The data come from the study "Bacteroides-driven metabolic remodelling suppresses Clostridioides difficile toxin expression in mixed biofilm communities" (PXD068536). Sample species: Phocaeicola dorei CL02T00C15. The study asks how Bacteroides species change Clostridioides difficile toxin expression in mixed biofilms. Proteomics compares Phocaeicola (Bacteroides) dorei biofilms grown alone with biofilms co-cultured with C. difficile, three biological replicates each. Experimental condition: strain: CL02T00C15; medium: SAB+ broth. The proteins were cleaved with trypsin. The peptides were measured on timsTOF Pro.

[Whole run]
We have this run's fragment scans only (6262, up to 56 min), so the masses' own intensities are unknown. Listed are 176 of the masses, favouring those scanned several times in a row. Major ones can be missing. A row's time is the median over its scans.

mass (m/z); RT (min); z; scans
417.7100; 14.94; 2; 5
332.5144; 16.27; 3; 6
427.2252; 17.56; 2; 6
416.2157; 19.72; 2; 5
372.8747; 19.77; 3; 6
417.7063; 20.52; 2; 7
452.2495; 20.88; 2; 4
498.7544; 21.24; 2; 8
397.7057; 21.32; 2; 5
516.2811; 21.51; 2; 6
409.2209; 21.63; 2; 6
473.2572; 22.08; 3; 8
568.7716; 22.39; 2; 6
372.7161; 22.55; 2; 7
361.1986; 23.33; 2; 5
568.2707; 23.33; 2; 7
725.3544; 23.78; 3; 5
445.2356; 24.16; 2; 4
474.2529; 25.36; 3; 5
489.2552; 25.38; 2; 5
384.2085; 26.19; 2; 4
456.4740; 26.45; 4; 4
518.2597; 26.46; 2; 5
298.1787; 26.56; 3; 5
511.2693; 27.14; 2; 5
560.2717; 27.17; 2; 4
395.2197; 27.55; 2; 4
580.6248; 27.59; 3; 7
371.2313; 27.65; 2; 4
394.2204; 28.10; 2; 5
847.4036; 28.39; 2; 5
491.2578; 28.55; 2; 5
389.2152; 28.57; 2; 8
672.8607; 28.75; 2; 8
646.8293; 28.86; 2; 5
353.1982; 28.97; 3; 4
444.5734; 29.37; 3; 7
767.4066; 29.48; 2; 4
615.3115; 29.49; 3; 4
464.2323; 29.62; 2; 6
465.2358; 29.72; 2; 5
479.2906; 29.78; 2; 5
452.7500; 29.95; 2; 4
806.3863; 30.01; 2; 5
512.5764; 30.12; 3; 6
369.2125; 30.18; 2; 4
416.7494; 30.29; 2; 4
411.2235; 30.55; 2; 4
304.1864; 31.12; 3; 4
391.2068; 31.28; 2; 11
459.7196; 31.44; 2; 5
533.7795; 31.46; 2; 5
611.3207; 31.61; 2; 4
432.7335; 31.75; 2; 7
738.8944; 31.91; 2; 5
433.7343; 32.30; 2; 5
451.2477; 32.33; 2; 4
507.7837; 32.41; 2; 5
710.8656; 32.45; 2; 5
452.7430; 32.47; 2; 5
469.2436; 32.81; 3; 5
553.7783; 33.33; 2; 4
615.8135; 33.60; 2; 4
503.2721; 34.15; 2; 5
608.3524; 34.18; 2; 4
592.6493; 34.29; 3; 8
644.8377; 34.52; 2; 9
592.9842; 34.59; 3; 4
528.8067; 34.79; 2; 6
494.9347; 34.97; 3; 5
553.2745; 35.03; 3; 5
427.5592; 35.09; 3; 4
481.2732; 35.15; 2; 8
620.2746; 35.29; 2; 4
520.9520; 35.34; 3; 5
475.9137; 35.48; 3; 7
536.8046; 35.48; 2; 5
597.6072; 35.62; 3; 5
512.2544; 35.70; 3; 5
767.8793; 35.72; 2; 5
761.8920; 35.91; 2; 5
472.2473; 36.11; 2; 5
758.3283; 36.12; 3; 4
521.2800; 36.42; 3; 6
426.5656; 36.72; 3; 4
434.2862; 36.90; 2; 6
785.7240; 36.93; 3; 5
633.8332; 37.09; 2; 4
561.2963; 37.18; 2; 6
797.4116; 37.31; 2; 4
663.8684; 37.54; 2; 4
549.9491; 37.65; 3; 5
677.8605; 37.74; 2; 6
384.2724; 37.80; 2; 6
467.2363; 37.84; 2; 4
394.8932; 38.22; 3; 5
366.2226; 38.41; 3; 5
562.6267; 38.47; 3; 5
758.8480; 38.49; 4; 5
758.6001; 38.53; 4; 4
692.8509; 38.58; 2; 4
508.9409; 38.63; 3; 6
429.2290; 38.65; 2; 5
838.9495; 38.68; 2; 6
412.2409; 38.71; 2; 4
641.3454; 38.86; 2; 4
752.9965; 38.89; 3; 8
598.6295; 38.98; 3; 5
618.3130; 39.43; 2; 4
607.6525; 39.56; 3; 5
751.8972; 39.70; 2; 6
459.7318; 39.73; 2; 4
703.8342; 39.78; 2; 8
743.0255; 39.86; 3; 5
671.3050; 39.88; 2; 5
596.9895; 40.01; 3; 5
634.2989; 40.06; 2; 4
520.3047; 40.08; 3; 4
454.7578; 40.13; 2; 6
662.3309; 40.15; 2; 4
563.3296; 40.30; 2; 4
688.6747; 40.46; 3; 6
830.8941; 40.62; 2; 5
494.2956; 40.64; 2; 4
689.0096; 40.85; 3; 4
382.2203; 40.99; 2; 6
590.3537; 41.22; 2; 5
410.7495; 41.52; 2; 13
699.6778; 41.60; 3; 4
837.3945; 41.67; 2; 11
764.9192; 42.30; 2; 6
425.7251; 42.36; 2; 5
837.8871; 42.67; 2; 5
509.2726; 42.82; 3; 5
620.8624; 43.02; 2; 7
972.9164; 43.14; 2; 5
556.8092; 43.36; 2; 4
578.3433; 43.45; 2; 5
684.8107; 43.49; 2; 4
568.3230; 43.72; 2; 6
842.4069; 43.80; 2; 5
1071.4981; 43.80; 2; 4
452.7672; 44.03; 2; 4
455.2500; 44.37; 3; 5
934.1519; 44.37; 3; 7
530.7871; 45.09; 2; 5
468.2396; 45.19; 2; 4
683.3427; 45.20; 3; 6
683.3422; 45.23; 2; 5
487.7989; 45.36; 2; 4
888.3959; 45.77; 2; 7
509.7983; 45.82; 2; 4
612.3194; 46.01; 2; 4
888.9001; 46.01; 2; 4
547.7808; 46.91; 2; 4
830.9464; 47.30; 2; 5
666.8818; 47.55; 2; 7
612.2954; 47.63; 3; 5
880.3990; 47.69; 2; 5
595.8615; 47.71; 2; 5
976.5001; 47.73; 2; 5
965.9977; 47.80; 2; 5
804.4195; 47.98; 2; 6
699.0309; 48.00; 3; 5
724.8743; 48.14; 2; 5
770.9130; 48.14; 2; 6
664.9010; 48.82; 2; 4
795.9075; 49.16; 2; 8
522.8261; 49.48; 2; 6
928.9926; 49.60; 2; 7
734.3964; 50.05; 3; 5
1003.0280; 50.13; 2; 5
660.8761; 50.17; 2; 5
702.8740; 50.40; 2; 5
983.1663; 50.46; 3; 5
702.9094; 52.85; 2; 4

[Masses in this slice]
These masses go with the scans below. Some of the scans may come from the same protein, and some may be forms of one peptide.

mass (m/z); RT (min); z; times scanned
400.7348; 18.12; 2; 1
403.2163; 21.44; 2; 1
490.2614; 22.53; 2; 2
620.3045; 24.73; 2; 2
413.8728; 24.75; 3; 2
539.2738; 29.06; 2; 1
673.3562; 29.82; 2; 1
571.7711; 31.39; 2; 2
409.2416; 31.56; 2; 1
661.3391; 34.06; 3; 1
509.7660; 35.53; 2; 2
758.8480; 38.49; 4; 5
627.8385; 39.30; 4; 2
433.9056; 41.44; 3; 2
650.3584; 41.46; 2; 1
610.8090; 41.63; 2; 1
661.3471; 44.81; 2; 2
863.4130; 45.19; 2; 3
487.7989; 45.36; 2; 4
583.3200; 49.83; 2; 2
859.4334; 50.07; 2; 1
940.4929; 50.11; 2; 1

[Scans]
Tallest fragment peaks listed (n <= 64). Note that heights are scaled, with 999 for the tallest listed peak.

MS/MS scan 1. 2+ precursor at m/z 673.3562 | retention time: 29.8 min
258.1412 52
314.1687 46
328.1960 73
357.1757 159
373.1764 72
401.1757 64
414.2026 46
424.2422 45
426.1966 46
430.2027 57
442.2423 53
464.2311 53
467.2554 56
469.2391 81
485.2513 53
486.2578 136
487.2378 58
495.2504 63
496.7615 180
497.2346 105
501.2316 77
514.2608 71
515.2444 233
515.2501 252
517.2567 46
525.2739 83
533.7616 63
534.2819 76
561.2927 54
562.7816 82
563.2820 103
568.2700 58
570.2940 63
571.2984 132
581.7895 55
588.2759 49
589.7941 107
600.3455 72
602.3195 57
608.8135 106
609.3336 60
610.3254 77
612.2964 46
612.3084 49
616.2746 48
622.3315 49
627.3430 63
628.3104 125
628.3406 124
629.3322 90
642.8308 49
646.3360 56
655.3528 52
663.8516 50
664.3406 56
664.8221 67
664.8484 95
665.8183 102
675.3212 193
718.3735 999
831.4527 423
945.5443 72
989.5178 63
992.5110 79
Explained peaks: 328.1960 = y4-H2O | 401.1757 = b5 | 497.2346 = b6-NH3 | 501.2316 = PSSTGA internal | 514.2608 = b6 | 517.2567 = y6-NH3 | 534.2819 = y6 | 609.3336 = b7-H2O | 627.3430 = b7 | 628.3406 = b7 13C | 663.8516 = precursor-H2O^2 | 664.3406 = precursor-NH3^2 | 664.8484 = precursor-NH3^2 13C | 718.3735 = y8 | 831.4527 = y9
Proposed sequence: AASGNIIPSSTGAAK via the M+1 peak
Match confidence: 35%
Next best: anything else, 65%
From: Glyceraldehyde-3-phosphate dehydrogenase (gap, A0A076J4V9), if the peptide is right

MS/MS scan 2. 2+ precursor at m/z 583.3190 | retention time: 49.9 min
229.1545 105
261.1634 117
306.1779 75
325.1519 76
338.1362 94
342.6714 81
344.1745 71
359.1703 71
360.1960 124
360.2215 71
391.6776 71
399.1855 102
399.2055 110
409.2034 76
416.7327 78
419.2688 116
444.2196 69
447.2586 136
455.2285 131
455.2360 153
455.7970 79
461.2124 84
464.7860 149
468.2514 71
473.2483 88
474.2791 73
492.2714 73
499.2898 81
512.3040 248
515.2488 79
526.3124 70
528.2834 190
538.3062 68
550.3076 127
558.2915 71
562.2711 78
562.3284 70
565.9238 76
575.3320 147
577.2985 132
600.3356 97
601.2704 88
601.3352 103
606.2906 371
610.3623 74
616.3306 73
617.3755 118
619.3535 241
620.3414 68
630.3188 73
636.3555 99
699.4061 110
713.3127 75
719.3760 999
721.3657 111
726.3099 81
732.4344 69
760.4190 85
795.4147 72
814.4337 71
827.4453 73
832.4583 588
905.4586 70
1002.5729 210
Explained peaks: 306.1779 = a3 | 360.1960 = y7^2 | 360.2215 = y4 | 416.7327 = y8^2 | 447.2586 = b4 | 606.2906 = y6 | 719.3760 = y7 | 832.4583 = y8 | 1002.5729 = y10
Proposed sequence: YGILLDMVGGK
Match confidence: 99%
From: M28 family peptidase (FSA04_11275, A0A5C6L8E1)

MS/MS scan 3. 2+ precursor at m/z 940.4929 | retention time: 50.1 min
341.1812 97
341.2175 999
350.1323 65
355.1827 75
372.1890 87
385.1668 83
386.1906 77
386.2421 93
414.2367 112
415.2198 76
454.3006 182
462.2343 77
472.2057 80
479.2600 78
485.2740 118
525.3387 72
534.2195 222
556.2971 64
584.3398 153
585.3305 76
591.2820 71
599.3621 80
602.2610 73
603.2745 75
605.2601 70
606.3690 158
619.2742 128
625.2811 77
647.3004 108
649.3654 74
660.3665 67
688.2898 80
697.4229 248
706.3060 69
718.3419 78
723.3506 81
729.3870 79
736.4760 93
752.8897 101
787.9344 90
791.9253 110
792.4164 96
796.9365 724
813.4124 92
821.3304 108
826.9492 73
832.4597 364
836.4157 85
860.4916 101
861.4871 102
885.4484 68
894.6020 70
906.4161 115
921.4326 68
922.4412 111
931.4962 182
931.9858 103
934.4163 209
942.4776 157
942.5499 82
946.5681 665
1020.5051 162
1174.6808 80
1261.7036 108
Explained peaks: 386.2421 = a5 | 414.2367 = b5 | 485.2740 = b6 | 584.3398 = b7 | 697.4229 = b8 | 860.4916 = b9 | 861.4871 = b9 13C | 921.4326 = y9 | 931.4962 = precursor-H2O^2 | 931.9858 = precursor-NH3^2 | 1020.5051 = y10
Proposed sequence: LSGGVAVLYVGAASEVEMK
Match confidence: 90%
From: Chaperonin GroEL (groL, A0A076J079)

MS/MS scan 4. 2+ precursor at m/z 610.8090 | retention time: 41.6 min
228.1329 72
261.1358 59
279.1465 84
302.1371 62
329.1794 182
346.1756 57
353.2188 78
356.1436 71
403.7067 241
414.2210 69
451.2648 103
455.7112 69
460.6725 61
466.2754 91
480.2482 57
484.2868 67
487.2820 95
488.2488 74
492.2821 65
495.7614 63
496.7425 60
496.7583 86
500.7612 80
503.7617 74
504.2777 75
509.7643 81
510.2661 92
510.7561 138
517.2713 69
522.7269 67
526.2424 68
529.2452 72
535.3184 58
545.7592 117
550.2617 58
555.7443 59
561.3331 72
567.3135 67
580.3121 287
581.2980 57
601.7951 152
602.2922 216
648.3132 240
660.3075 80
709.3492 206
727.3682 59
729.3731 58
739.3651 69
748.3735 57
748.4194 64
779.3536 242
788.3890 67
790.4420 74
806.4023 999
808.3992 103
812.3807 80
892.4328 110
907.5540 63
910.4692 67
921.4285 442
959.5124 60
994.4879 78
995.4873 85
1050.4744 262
Explained peaks: 228.1329 = b2 | 329.1794 = b3 | 601.7951 = precursor-H2O^2 | 602.2922 = precursor-NH3^2 | 648.3132 = y5 | 779.3536 = y6 | 892.4328 = y7
Proposed sequence: INTIMIDMNR
Match confidence: 90%
From: Adenylosuccinate lyase (purB, A0A076IYT3)

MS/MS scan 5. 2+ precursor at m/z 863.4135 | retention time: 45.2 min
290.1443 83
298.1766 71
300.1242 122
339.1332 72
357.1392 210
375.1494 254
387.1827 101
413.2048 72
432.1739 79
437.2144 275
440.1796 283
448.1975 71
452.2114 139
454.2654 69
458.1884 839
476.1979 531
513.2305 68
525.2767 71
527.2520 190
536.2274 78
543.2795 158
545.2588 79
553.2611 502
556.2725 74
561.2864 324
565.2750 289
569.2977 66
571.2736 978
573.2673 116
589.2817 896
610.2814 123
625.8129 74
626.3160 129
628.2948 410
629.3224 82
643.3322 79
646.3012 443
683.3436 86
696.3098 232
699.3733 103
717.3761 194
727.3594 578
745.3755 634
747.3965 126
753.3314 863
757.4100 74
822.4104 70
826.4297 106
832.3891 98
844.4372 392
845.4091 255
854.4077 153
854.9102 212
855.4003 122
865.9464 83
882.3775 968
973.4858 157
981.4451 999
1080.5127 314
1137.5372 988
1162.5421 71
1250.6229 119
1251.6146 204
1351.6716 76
Explained peaks: 290.1443 = y2 | 357.1392 = b4-H2O | 375.1494 = b4 | 437.2144 = y3 | 458.1884 = b5-H2O | 476.1979 = b5 | 561.2864 = a6 | 565.2750 = y4 | 571.2736 = b6-H2O | 589.2817 = b6 | 625.8129 = y11^2 | 628.2948 = b7-H2O | 646.3012 = b7 | 696.3098 = y5 | 717.3761 = a8 | 727.3594 = b8-H2O | 745.3755 = b8 | 753.3314 = y6 | 826.4297 = b9-H2O | 844.4372 = b9 | 854.4077 = precursor-H2O^2 | 854.9102 = precursor-NH3^2 | 882.3775 = y7 | 973.4858 = b10 | 981.4451 = y8 | 1080.5127 = y9 | 1137.5372 = y10 | 1250.6229 = y11 | 1351.6716 = y12
Proposed sequence: GTDTTIGVVEGMQFDR
Match confidence: 99%
From: Chaperonin GroEL (groL, A0A076J079)

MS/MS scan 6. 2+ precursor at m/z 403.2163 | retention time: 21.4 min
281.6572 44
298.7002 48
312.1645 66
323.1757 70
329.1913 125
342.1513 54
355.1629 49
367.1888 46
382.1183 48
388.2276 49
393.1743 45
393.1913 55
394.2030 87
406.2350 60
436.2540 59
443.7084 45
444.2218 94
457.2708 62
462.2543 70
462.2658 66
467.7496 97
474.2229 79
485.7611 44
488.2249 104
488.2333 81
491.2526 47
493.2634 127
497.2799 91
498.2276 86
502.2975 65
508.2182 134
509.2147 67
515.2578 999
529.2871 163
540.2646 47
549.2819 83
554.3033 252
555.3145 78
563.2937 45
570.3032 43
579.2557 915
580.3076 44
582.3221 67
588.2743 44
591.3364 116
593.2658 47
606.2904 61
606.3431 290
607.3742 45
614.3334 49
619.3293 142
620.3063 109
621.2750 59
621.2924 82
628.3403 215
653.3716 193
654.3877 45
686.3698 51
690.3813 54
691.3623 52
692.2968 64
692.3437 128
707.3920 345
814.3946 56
Explained peaks: 329.1913 = y3-CH4SO | 393.1913 = y3 | 394.2030 = precursor-H2O^2 | 444.2218 = y4-CH4SO | 508.2182 = y4 | 515.2578 = y5-CH4SO | 579.2557 = y5 | 628.3403 = y6-CH4SO | 692.3437 = y6
Proposed sequence: LIADAM(+15.99)R
Match confidence: 98%
From: Chaperonin GroEL (groL, A0A076J079)

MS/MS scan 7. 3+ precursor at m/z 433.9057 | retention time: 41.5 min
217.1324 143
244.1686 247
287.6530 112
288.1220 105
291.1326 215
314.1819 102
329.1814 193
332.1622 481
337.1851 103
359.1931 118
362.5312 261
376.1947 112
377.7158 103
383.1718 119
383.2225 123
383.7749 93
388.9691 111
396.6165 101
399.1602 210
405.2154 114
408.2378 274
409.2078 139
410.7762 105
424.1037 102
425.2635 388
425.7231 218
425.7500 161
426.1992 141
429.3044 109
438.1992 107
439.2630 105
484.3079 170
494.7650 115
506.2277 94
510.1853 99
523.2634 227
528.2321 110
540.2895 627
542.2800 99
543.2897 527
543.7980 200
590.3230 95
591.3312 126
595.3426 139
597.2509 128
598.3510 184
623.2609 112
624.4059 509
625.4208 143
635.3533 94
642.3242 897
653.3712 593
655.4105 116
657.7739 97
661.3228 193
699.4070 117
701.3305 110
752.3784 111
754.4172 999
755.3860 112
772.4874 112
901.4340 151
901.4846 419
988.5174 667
Explained peaks: 332.1622 = PSF internal | 362.5312 = y9^3 | 377.7158 = y6^2 | 408.2378 = y3-NH3 | 425.2635 = y3 | 494.7650 = y8^2 | 523.2634 = y4-NH3 | 540.2895 = y4 | 543.2897 = y9^2 | 635.3533 = y5-H2O | 653.3712 = y5 | 661.3228 = PSFTID internal | 754.4172 = y6 | 901.4846 = y7 | 988.5174 = y8
Proposed sequence: TIPSFTIDHIR
Match confidence: 99%
From: S-ribosylhomocysteine lyase (luxS, A0A412ZCC2)

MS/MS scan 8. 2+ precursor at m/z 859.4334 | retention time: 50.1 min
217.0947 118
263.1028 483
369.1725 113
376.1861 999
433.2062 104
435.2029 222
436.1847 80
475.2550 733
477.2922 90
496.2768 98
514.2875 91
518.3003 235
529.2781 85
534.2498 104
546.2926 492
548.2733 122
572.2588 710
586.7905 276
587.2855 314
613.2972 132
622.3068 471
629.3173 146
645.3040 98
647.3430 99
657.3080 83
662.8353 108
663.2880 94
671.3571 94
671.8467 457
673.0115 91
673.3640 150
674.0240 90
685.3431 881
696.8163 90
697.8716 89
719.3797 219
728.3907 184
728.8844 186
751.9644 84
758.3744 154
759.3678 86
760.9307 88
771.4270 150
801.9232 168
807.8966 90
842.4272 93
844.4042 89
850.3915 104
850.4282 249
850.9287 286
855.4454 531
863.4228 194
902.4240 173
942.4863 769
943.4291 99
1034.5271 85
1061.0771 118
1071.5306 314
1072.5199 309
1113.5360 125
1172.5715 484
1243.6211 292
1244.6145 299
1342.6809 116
Explained peaks: 263.1028 = b2 | 376.1861 = b3 | 435.2029 = y3 | 475.2550 = b4 | 518.3003 = a5 | 546.2926 = b5 | 572.2588 = y4 | 586.7905 = y10^2 | 613.2972 = y11-H2O^2 | 622.3068 = y11^2 | 629.3173 = b6-H2O | 647.3430 = b6 | 662.8353 = y12-H2O^2 | 671.8467 = y12^2 | 685.3431 = y5 | 719.3797 = y13-H2O^2 | 728.3907 = y13^2 | 758.3744 = b7-H2O | 801.9232 = y14^2 | 850.4282 = precursor-H2O^2 | 850.9287 = precursor-NH3^2 | 855.4454 = y7 | 863.4228 = b8 | 902.4240 = b9-H2O | 942.4863 = y8 | 1071.5306 = y9 | 1172.5715 = y10 | 1243.6211 = y11 | 1244.6145 = y11 13C | 1342.6809 = y12
Proposed sequence: DFIVATESGILHEMR
Match confidence: 99%
From: Quinolinate synthase (nadA, A0A0K2HGG7)

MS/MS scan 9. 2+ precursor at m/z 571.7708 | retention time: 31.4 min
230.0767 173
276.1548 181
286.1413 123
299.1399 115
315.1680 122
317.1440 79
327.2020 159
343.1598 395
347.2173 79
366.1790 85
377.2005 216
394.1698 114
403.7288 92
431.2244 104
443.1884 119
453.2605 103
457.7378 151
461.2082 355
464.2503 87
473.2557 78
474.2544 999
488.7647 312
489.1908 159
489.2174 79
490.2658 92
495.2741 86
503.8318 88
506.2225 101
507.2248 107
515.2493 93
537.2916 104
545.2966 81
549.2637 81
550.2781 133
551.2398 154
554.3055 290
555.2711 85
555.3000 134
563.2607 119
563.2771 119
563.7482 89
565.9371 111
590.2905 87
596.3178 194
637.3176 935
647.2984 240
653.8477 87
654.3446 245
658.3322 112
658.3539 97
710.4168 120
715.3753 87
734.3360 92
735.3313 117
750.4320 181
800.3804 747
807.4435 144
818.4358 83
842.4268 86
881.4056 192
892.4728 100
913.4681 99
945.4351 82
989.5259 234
Explained peaks: 230.0767 = b2 | 276.1548 = y2 | 315.1680 = a3 | 327.2020 = PTK internal | 343.1598 = b3 | 377.2005 = y3 | 474.2544 = y4 | 490.2658 = YPTK internal | 506.2225 = b4 | 563.2607 = precursor-NH3^2 | 637.3176 = y5 | 800.3804 = y6 | 913.4681 = y7
Proposed sequence: DNLYYPTKE
Match confidence: 99%
From: S-ribosylhomocysteine lyase (luxS, A0A412ZCC2)

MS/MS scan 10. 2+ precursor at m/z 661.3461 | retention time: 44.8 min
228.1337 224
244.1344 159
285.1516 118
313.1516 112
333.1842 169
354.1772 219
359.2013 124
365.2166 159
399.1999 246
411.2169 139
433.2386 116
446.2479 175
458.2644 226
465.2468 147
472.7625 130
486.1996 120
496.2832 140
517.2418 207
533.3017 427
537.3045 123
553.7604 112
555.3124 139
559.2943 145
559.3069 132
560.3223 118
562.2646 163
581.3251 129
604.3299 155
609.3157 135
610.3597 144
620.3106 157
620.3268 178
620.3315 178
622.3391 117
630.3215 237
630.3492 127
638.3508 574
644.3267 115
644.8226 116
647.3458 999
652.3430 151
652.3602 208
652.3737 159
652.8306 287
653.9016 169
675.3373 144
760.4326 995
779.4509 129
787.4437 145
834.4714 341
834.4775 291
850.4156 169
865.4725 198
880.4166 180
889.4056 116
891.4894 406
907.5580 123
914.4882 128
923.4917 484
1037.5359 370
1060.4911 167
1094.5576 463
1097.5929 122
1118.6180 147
Explained peaks: 228.1337 = b2 | 285.1516 = b3 | 333.1842 = y3 | 399.1999 = b4 | 533.3017 = y5 | 562.2646 = b5 | 604.3299 = y11^2 | 630.3215 = y6-NH3 | 647.3458 = y6 | 652.3430 = precursor-H2O^2 | 652.8306 = precursor-NH3^2 | 675.3373 = b6 | 760.4326 = y7 | 923.4917 = y8 | 1037.5359 = y9 | 1094.5576 = y10
Proposed sequence: NLGNYINSITGR
Match confidence: 99%
From: Quinolinate synthase (nadA, A0A0K2HGG7)

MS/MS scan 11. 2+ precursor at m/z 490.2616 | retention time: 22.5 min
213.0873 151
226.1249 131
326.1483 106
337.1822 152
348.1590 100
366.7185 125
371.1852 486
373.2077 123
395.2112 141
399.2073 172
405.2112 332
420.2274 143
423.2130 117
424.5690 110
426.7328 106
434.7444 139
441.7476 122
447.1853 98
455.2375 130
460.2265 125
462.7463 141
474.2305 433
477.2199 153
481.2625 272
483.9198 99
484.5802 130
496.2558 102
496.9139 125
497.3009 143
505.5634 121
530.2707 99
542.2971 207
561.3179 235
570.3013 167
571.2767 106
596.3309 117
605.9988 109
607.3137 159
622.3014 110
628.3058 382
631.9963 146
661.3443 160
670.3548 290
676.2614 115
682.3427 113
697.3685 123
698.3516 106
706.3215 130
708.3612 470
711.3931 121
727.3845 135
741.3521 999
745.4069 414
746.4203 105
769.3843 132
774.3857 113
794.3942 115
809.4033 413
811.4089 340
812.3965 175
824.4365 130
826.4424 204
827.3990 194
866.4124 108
Explained peaks: no ion series assigned
Proposed sequence: unidentified

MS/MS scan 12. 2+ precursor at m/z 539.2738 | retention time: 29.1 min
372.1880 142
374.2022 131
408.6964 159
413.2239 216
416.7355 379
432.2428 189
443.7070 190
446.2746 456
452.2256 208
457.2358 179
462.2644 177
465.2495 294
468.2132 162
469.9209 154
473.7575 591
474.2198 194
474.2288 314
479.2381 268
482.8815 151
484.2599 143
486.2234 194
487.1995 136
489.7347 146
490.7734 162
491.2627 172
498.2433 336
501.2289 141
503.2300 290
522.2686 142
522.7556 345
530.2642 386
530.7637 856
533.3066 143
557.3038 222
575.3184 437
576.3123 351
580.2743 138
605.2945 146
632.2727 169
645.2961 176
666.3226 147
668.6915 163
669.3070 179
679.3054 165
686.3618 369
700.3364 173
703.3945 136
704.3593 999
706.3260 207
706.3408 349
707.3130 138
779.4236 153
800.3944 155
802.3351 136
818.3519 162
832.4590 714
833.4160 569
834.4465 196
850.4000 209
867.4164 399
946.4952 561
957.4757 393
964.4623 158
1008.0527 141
Explained peaks: 372.1880 = NKE internal | 416.7355 = y6^2 | 446.2746 = y3 | 473.7575 = y7^2 | 501.2289 = NKEE internal | 503.2300 = b4 | 530.2642 = precursor-H2O^2 | 530.7637 = precursor-NH3^2 | 557.3038 = y4-H2O | 575.3184 = y4 | 632.2727 = b5 | 686.3618 = y5-H2O | 704.3593 = y5 | 818.3519 = b6 | 832.4590 = y6 | 946.4952 = y7
Proposed sequence: MNKEEWLK
Match confidence: 99%
From: Quinolinate synthase (nadA, A0A0K2HGG7)

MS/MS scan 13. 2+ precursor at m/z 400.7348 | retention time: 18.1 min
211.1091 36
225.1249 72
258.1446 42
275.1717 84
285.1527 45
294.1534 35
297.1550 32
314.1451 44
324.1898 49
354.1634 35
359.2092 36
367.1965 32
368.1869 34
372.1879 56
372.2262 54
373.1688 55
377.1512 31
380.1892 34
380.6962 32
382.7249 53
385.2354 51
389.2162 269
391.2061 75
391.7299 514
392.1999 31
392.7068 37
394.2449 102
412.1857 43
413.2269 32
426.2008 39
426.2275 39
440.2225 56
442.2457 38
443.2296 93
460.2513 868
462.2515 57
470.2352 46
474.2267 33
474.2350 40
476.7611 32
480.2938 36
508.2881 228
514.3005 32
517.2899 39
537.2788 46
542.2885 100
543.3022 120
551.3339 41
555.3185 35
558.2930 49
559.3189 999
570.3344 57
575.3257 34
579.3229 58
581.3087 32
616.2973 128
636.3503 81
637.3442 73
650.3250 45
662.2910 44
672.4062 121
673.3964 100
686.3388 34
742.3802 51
Explained peaks: 225.1249 = b2-NH3 | 258.1446 = y3-NH3 | 275.1717 = y3 | 314.1451 = ANAG internal | 324.1898 = b3-NH3 | 372.1879 = y4-NH3 | 389.2162 = y4 | 391.7299 = precursor-H2O^2 | 394.2449 = b4-H2O | 443.2296 = y5-NH3 | 460.2513 = y5 | 508.2881 = b5-H2O | 542.2885 = y6-NH3 | 559.3189 = y6 | 579.3229 = b6-H2O | 636.3503 = b7-H2O | 672.4062 = y7
Proposed sequence: QIVANAGK
Match confidence: 99%
From: Chaperonin GroEL (groL, A0A076J079)

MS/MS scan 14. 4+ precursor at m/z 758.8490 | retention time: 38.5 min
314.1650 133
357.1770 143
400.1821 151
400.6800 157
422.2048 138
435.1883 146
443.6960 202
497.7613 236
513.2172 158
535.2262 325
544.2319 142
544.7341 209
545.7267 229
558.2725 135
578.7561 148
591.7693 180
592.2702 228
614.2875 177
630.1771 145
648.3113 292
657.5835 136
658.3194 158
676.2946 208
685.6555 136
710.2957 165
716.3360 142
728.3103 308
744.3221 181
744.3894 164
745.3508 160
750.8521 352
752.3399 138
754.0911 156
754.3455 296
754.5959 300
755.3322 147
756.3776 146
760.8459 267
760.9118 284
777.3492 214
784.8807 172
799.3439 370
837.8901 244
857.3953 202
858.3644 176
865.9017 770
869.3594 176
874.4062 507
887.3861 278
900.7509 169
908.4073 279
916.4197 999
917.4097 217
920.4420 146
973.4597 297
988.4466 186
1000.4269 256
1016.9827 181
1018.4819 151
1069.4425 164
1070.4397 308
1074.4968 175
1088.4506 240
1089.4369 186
Explained peaks: no ion series assigned
Proposed sequence: not identified

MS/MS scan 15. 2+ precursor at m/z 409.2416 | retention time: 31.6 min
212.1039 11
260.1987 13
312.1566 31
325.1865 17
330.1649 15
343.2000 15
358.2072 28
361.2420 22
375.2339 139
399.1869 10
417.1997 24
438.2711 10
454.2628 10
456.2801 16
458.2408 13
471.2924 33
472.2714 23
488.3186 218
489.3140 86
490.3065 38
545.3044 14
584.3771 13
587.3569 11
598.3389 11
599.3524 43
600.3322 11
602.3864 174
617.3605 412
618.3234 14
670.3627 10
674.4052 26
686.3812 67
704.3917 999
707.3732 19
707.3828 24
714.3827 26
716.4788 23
Explained peaks: 312.1566 = b3-H2O | 330.1649 = b3 | 358.2072 = y3-NH3 | 375.2339 = y3 | 417.1997 = SEIS internal | 471.2924 = y4-NH3 | 488.3186 = y4 | 599.3524 = y5-H2O | 600.3322 = y5-NH3 | 617.3605 = y5 | 686.3812 = y6-H2O | 704.3917 = y6
Proposed sequence: ISEISIR
Match confidence: 98%
From: Lipoprotein (DWW04_02480, A0A0K2HDP7)

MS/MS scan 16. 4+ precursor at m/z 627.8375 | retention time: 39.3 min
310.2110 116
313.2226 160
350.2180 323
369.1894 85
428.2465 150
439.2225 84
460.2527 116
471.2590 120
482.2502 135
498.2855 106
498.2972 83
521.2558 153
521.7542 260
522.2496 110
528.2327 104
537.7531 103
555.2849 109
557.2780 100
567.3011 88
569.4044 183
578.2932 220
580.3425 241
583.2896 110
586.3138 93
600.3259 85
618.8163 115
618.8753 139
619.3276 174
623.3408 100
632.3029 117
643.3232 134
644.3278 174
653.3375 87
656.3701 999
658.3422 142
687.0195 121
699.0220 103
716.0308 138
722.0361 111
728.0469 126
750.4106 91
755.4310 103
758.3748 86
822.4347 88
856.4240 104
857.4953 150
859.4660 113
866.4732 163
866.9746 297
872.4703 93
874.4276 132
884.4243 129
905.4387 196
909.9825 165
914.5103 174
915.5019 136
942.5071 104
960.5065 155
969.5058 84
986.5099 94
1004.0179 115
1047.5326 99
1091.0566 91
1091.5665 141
Explained peaks: 310.2110 = b3-H2O | 569.4044 = y5 | 623.3408 = precursor-H2O^4 | 866.4732 = y15^2 | 866.9746 = y15^2 13C | 874.4276 = b9-NH3 | 909.9825 = y16^2 | 960.5065 = y17^2 | 1004.0179 = y18^2 | 1047.5326 = y19^2 | 1091.0566 = y20^2 | 1091.5665 = y20^2 13C
Proposed sequence: LTISSSTSNNSFHIQNAHPVILK
Match confidence: 90%
From: Lipoprotein (DWW04_02480, A0A0K2HDP7)

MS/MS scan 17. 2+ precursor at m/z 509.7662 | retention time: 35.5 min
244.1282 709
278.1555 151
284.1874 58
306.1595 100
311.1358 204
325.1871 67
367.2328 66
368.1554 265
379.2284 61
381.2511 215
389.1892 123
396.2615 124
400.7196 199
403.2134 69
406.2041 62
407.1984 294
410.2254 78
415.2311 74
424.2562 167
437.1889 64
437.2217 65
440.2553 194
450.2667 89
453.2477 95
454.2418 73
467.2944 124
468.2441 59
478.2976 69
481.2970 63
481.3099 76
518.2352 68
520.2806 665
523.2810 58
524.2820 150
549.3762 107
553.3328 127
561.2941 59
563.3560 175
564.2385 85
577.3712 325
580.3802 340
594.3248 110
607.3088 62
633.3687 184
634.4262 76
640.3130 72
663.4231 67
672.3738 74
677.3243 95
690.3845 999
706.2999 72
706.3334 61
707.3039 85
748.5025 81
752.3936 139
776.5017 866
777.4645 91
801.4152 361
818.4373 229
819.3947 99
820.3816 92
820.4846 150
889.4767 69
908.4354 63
Explained peaks: 278.1555 = y2 | 311.1358 = b3-H2O | 368.1554 = b4-H2O | 389.1892 = y3-H2O | 400.7196 = y7-H2O^2 | 407.1984 = y3 | 520.2806 = y4 | 594.3248 = b6-H2O | 633.3687 = y5 | 672.3738 = y6-H2O | 690.3845 = y6 | 801.4152 = y7-NH3 | 818.4373 = y7 | 889.4767 = y8
Proposed sequence: EAQGLLEMK
Match confidence: 99%
From: Transcription elongation factor GreA (greA, A0A5C6KY79)

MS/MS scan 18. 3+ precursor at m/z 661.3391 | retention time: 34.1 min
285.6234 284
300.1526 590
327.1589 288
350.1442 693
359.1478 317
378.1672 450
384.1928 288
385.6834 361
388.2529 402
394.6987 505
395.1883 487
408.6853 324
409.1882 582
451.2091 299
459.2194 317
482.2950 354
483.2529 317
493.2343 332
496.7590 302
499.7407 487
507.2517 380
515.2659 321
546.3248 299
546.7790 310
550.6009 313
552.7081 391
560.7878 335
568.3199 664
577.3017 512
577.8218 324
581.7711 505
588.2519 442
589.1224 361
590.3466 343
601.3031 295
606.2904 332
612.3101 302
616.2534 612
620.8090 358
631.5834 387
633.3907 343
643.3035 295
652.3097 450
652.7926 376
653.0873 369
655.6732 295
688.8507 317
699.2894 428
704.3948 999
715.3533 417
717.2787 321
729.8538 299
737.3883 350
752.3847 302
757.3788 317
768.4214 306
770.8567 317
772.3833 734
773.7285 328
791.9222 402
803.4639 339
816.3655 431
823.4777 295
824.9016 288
Explained peaks: 350.1442 = b6-H2O^2 | 359.1478 = b6^2 | 388.2529 = y4 | 408.6853 = b7^2 | 499.7407 = b9-H2O^2 | 588.2519 = a5 | 590.3466 = y6 | 616.2534 = b5 | 655.6732 = precursor-NH3^3 | 699.2894 = b6-H2O | 704.3948 = y7 | 803.4639 = y8 | 816.3655 = b7
Proposed sequence: EHPDHTVISYVNTTAAVK
Match confidence: 90%
From: Quinolinate synthase (nadA, A0A0K2HGG7)

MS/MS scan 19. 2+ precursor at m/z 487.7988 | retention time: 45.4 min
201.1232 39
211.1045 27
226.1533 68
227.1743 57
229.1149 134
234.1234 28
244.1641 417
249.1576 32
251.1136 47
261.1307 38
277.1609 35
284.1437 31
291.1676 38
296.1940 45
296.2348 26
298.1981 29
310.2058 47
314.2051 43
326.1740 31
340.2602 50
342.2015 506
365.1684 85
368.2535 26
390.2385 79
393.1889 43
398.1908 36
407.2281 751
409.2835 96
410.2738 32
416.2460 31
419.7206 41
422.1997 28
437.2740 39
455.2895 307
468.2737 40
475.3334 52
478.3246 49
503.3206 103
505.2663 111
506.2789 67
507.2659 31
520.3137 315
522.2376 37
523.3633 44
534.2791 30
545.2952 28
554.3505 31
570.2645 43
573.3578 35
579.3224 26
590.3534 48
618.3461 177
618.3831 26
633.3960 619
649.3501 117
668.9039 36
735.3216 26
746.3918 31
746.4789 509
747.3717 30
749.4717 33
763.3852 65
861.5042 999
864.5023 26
Explained peaks: 201.1232 = a2 | 211.1045 = b2-H2O | 226.1533 = y2-H2O | 227.1743 = II internal | 229.1149 = b2 | 244.1641 = y2 | 314.2051 = a3 | 340.2602 = IIL internal | 342.2015 = b3 | 390.2385 = ILY internal | 407.2281 = y3 | 437.2740 = b4-H2O | 455.2895 = b4 | 503.3206 = IILY internal | 520.3137 = y4 | 633.3960 = y5 | 746.4789 = y6 | 861.5042 = y7
Proposed sequence: IDIILYPK
Match confidence: 99%
From: Lipoprotein (DWW04_02480, A0A0K2HDP7)

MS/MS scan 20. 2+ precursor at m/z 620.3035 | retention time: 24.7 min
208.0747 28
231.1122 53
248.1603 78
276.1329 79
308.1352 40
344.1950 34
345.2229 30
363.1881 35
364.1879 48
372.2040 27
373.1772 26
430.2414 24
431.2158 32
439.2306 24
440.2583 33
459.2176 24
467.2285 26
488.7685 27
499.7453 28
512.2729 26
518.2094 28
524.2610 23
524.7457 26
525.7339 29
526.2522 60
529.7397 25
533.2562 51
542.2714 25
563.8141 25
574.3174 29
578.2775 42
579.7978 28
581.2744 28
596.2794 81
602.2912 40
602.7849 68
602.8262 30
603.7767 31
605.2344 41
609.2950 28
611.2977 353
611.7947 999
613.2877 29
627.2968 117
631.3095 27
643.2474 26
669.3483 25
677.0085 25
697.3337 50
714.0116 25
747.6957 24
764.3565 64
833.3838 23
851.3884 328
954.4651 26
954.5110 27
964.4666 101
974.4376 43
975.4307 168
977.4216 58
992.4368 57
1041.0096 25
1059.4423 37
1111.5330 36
Explained peaks: 248.1603 = y2 | 276.1329 = b2 | 363.1881 = y3 | 439.2306 = ISHT internal | 459.2176 = b4-NH3 | 526.2522 = y4 | 596.2794 = b5-NH3 | 609.2950 = y5-H2O | 611.2977 = precursor-H2O^2 | 611.7947 = precursor-NH3^2 | 627.2968 = y5 | 697.3337 = b6-NH3 | 764.3565 = y6 | 833.3838 = y7-H2O | 851.3884 = y7 | 964.4666 = y8 | 974.4376 = b8-H2O | 975.4307 = b8-NH3 | 992.4368 = b8 | 1111.5330 = y9
Proposed sequence: QFISHTYDTK
Match confidence: 99%
From: Lipoprotein (DWW04_02480, A0A0K2HDP7)

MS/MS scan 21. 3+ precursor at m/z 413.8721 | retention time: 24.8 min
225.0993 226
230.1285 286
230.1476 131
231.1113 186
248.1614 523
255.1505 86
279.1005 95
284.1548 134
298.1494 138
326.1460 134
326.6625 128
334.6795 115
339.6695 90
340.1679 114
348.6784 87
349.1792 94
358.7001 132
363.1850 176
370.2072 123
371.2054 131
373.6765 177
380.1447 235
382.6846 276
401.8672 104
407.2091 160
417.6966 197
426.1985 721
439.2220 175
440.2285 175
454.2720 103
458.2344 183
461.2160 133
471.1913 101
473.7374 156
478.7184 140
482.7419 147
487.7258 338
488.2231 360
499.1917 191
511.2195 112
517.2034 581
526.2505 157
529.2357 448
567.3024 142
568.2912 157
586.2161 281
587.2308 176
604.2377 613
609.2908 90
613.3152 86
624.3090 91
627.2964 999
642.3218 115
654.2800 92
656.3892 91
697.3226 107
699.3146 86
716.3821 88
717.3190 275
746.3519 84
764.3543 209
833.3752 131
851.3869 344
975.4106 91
The same neutral mass as scan 20, at another charge and at about the same time. The peaks in common include that scan's y2, y3, y4, y5, y6 and y7.
Explained peaks: 225.0993 = SH internal | 230.1476 = y2-H2O | 248.1614 = y2 | 298.1494 = b5-H2O^2 | 326.1460 = SHT internal | 348.6784 = b6-H2O^2 | 363.1850 = y3 | 371.2054 = b3-H2O | 373.6765 = y6-H2O^2 | 380.1447 = TYD internal | 382.6846 = y6^2 | 426.1985 = y7^2 | 439.2220 = b7^2 | 458.2344 = b4-H2O | 473.7374 = y8-H2O^2 | 482.7419 = y8^2 | 487.7258 = b8-H2O^2 | 488.2231 = b8-NH3^2 | 517.2034 = HTYD internal | 526.2505 = y4 | 609.2908 = y5-H2O | 613.3152 = b5 | 627.2964 = y5 | 697.3226 = b6-NH3 | 746.3519 = y6-H2O | 764.3543 = y6 | 833.3752 = y7-H2O | 851.3869 = y7 | 975.4106 = b8-NH3
Proposed sequence: QFISHTYDTK
Match confidence: 99%
From: Lipoprotein (DWW04_02480, A0A0K2HDP7)

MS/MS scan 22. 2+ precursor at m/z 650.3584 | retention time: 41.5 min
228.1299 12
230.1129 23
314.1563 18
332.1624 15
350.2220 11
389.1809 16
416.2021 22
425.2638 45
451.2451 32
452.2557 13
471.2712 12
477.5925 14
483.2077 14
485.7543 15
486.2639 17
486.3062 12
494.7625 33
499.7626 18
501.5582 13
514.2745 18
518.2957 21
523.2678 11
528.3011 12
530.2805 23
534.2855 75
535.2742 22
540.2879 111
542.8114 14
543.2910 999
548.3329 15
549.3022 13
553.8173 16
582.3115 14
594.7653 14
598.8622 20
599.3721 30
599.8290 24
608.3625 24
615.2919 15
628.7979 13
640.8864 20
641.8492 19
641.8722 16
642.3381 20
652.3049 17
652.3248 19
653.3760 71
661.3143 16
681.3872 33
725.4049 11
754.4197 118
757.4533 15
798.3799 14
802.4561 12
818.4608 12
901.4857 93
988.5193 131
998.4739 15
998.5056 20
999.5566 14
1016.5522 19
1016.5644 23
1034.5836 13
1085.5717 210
Same neutral mass as scan 7, in a different charge state and at about the same time. Shared peaks include that scan's y3, y4, y5, y6, y7, y8, y8^2 and y9^2.
Explained peaks: 332.1624 = PSF internal | 425.2638 = y3 | 451.2451 = y7^2 | 485.7543 = y8-H2O^2 | 494.7625 = y8^2 | 523.2678 = y4-NH3 | 534.2855 = y9-H2O^2 | 540.2879 = y4 | 543.2910 = y9^2 | 599.8290 = y10^2 | 641.8492 = precursor-NH3^2 | 653.3760 = y5 | 661.3143 = PSFTID internal | 754.4197 = y6 | 901.4857 = y7 | 988.5193 = y8 | 1085.5717 = y9
Proposed sequence: TIPSFTIDHIR
Match confidence: 99%
From: S-ribosylhomocysteine lyase (luxS, A0A412ZCC2)

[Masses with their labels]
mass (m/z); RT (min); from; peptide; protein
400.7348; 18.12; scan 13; QIVANAGK; groL
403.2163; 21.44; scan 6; LIADAM(+15.99)R; groL
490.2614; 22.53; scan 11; no label; -
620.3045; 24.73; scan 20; QFISHTYDTK; Lipoprotein (A0A0K2HDP7)
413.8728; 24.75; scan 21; QFISHTYDTK; Lipoprotein (A0A0K2HDP7)
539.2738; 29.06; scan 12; MNKEEWLK; nadA
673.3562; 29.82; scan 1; AASGNIIPSSTGAAK via the M+1 peak (only a guess); gap, if the peptide is right
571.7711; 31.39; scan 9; DNLYYPTKE; luxS
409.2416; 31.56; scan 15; ISEISIR; Lipoprotein (A0A0K2HDP7)
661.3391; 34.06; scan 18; EHPDHTVISYVNTTAAVK; nadA
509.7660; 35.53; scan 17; EAQGLLEMK; greA
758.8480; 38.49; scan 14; no label; -
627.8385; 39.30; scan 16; LTISSSTSNNSFHIQNAHPVILK; Lipoprotein (A0A0K2HDP7)
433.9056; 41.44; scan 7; TIPSFTIDHIR; luxS
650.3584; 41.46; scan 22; TIPSFTIDHIR; luxS
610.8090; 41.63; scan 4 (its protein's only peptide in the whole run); INTIMIDMNR; purB (rests on one peptide)
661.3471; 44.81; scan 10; NLGNYINSITGR; nadA
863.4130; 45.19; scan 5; GTDTTIGVVEGMQFDR; groL
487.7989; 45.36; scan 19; IDIILYPK; Lipoprotein (A0A0K2HDP7)
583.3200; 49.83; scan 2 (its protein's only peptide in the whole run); YGILLDMVGGK; M28 family peptidase (A0A5C6L8E1) (rests on one peptide)
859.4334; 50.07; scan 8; DFIVATESGILHEMR; nadA
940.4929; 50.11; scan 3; LSGGVAVLYVGAASEVEMK; groL

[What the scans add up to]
- Scans 3, 5, 6 and 13: 4 peptides of Chaperonin GroEL (groL, A0A076J079). These scans cover residues 161-167, 182-197, 372-390 and 453-460 of its 545 residues.
- Scans 7, 9 and 22: 2 peptides of S-ribosylhomocysteine lyase (luxS, A0A412ZCC2). These scans cover residues 3-13 and 153-161 of its 161 residues.
- Scans 8, 10, 12 and 18: 4 peptides of Quinolinate synthase (nadA, A0A0K2HGG7). These scans cover residues 1-8, 119-136, 168-179 and 245-259 of its 330 residues.
- Scans 15, 16, 19, 20 and 21: 4 peptides of Lipoprotein (DWW04_02480, A0A0K2HDP7). These scans cover residues 36-45, 67-89, 96-103 and 125-131 of its 135 residues.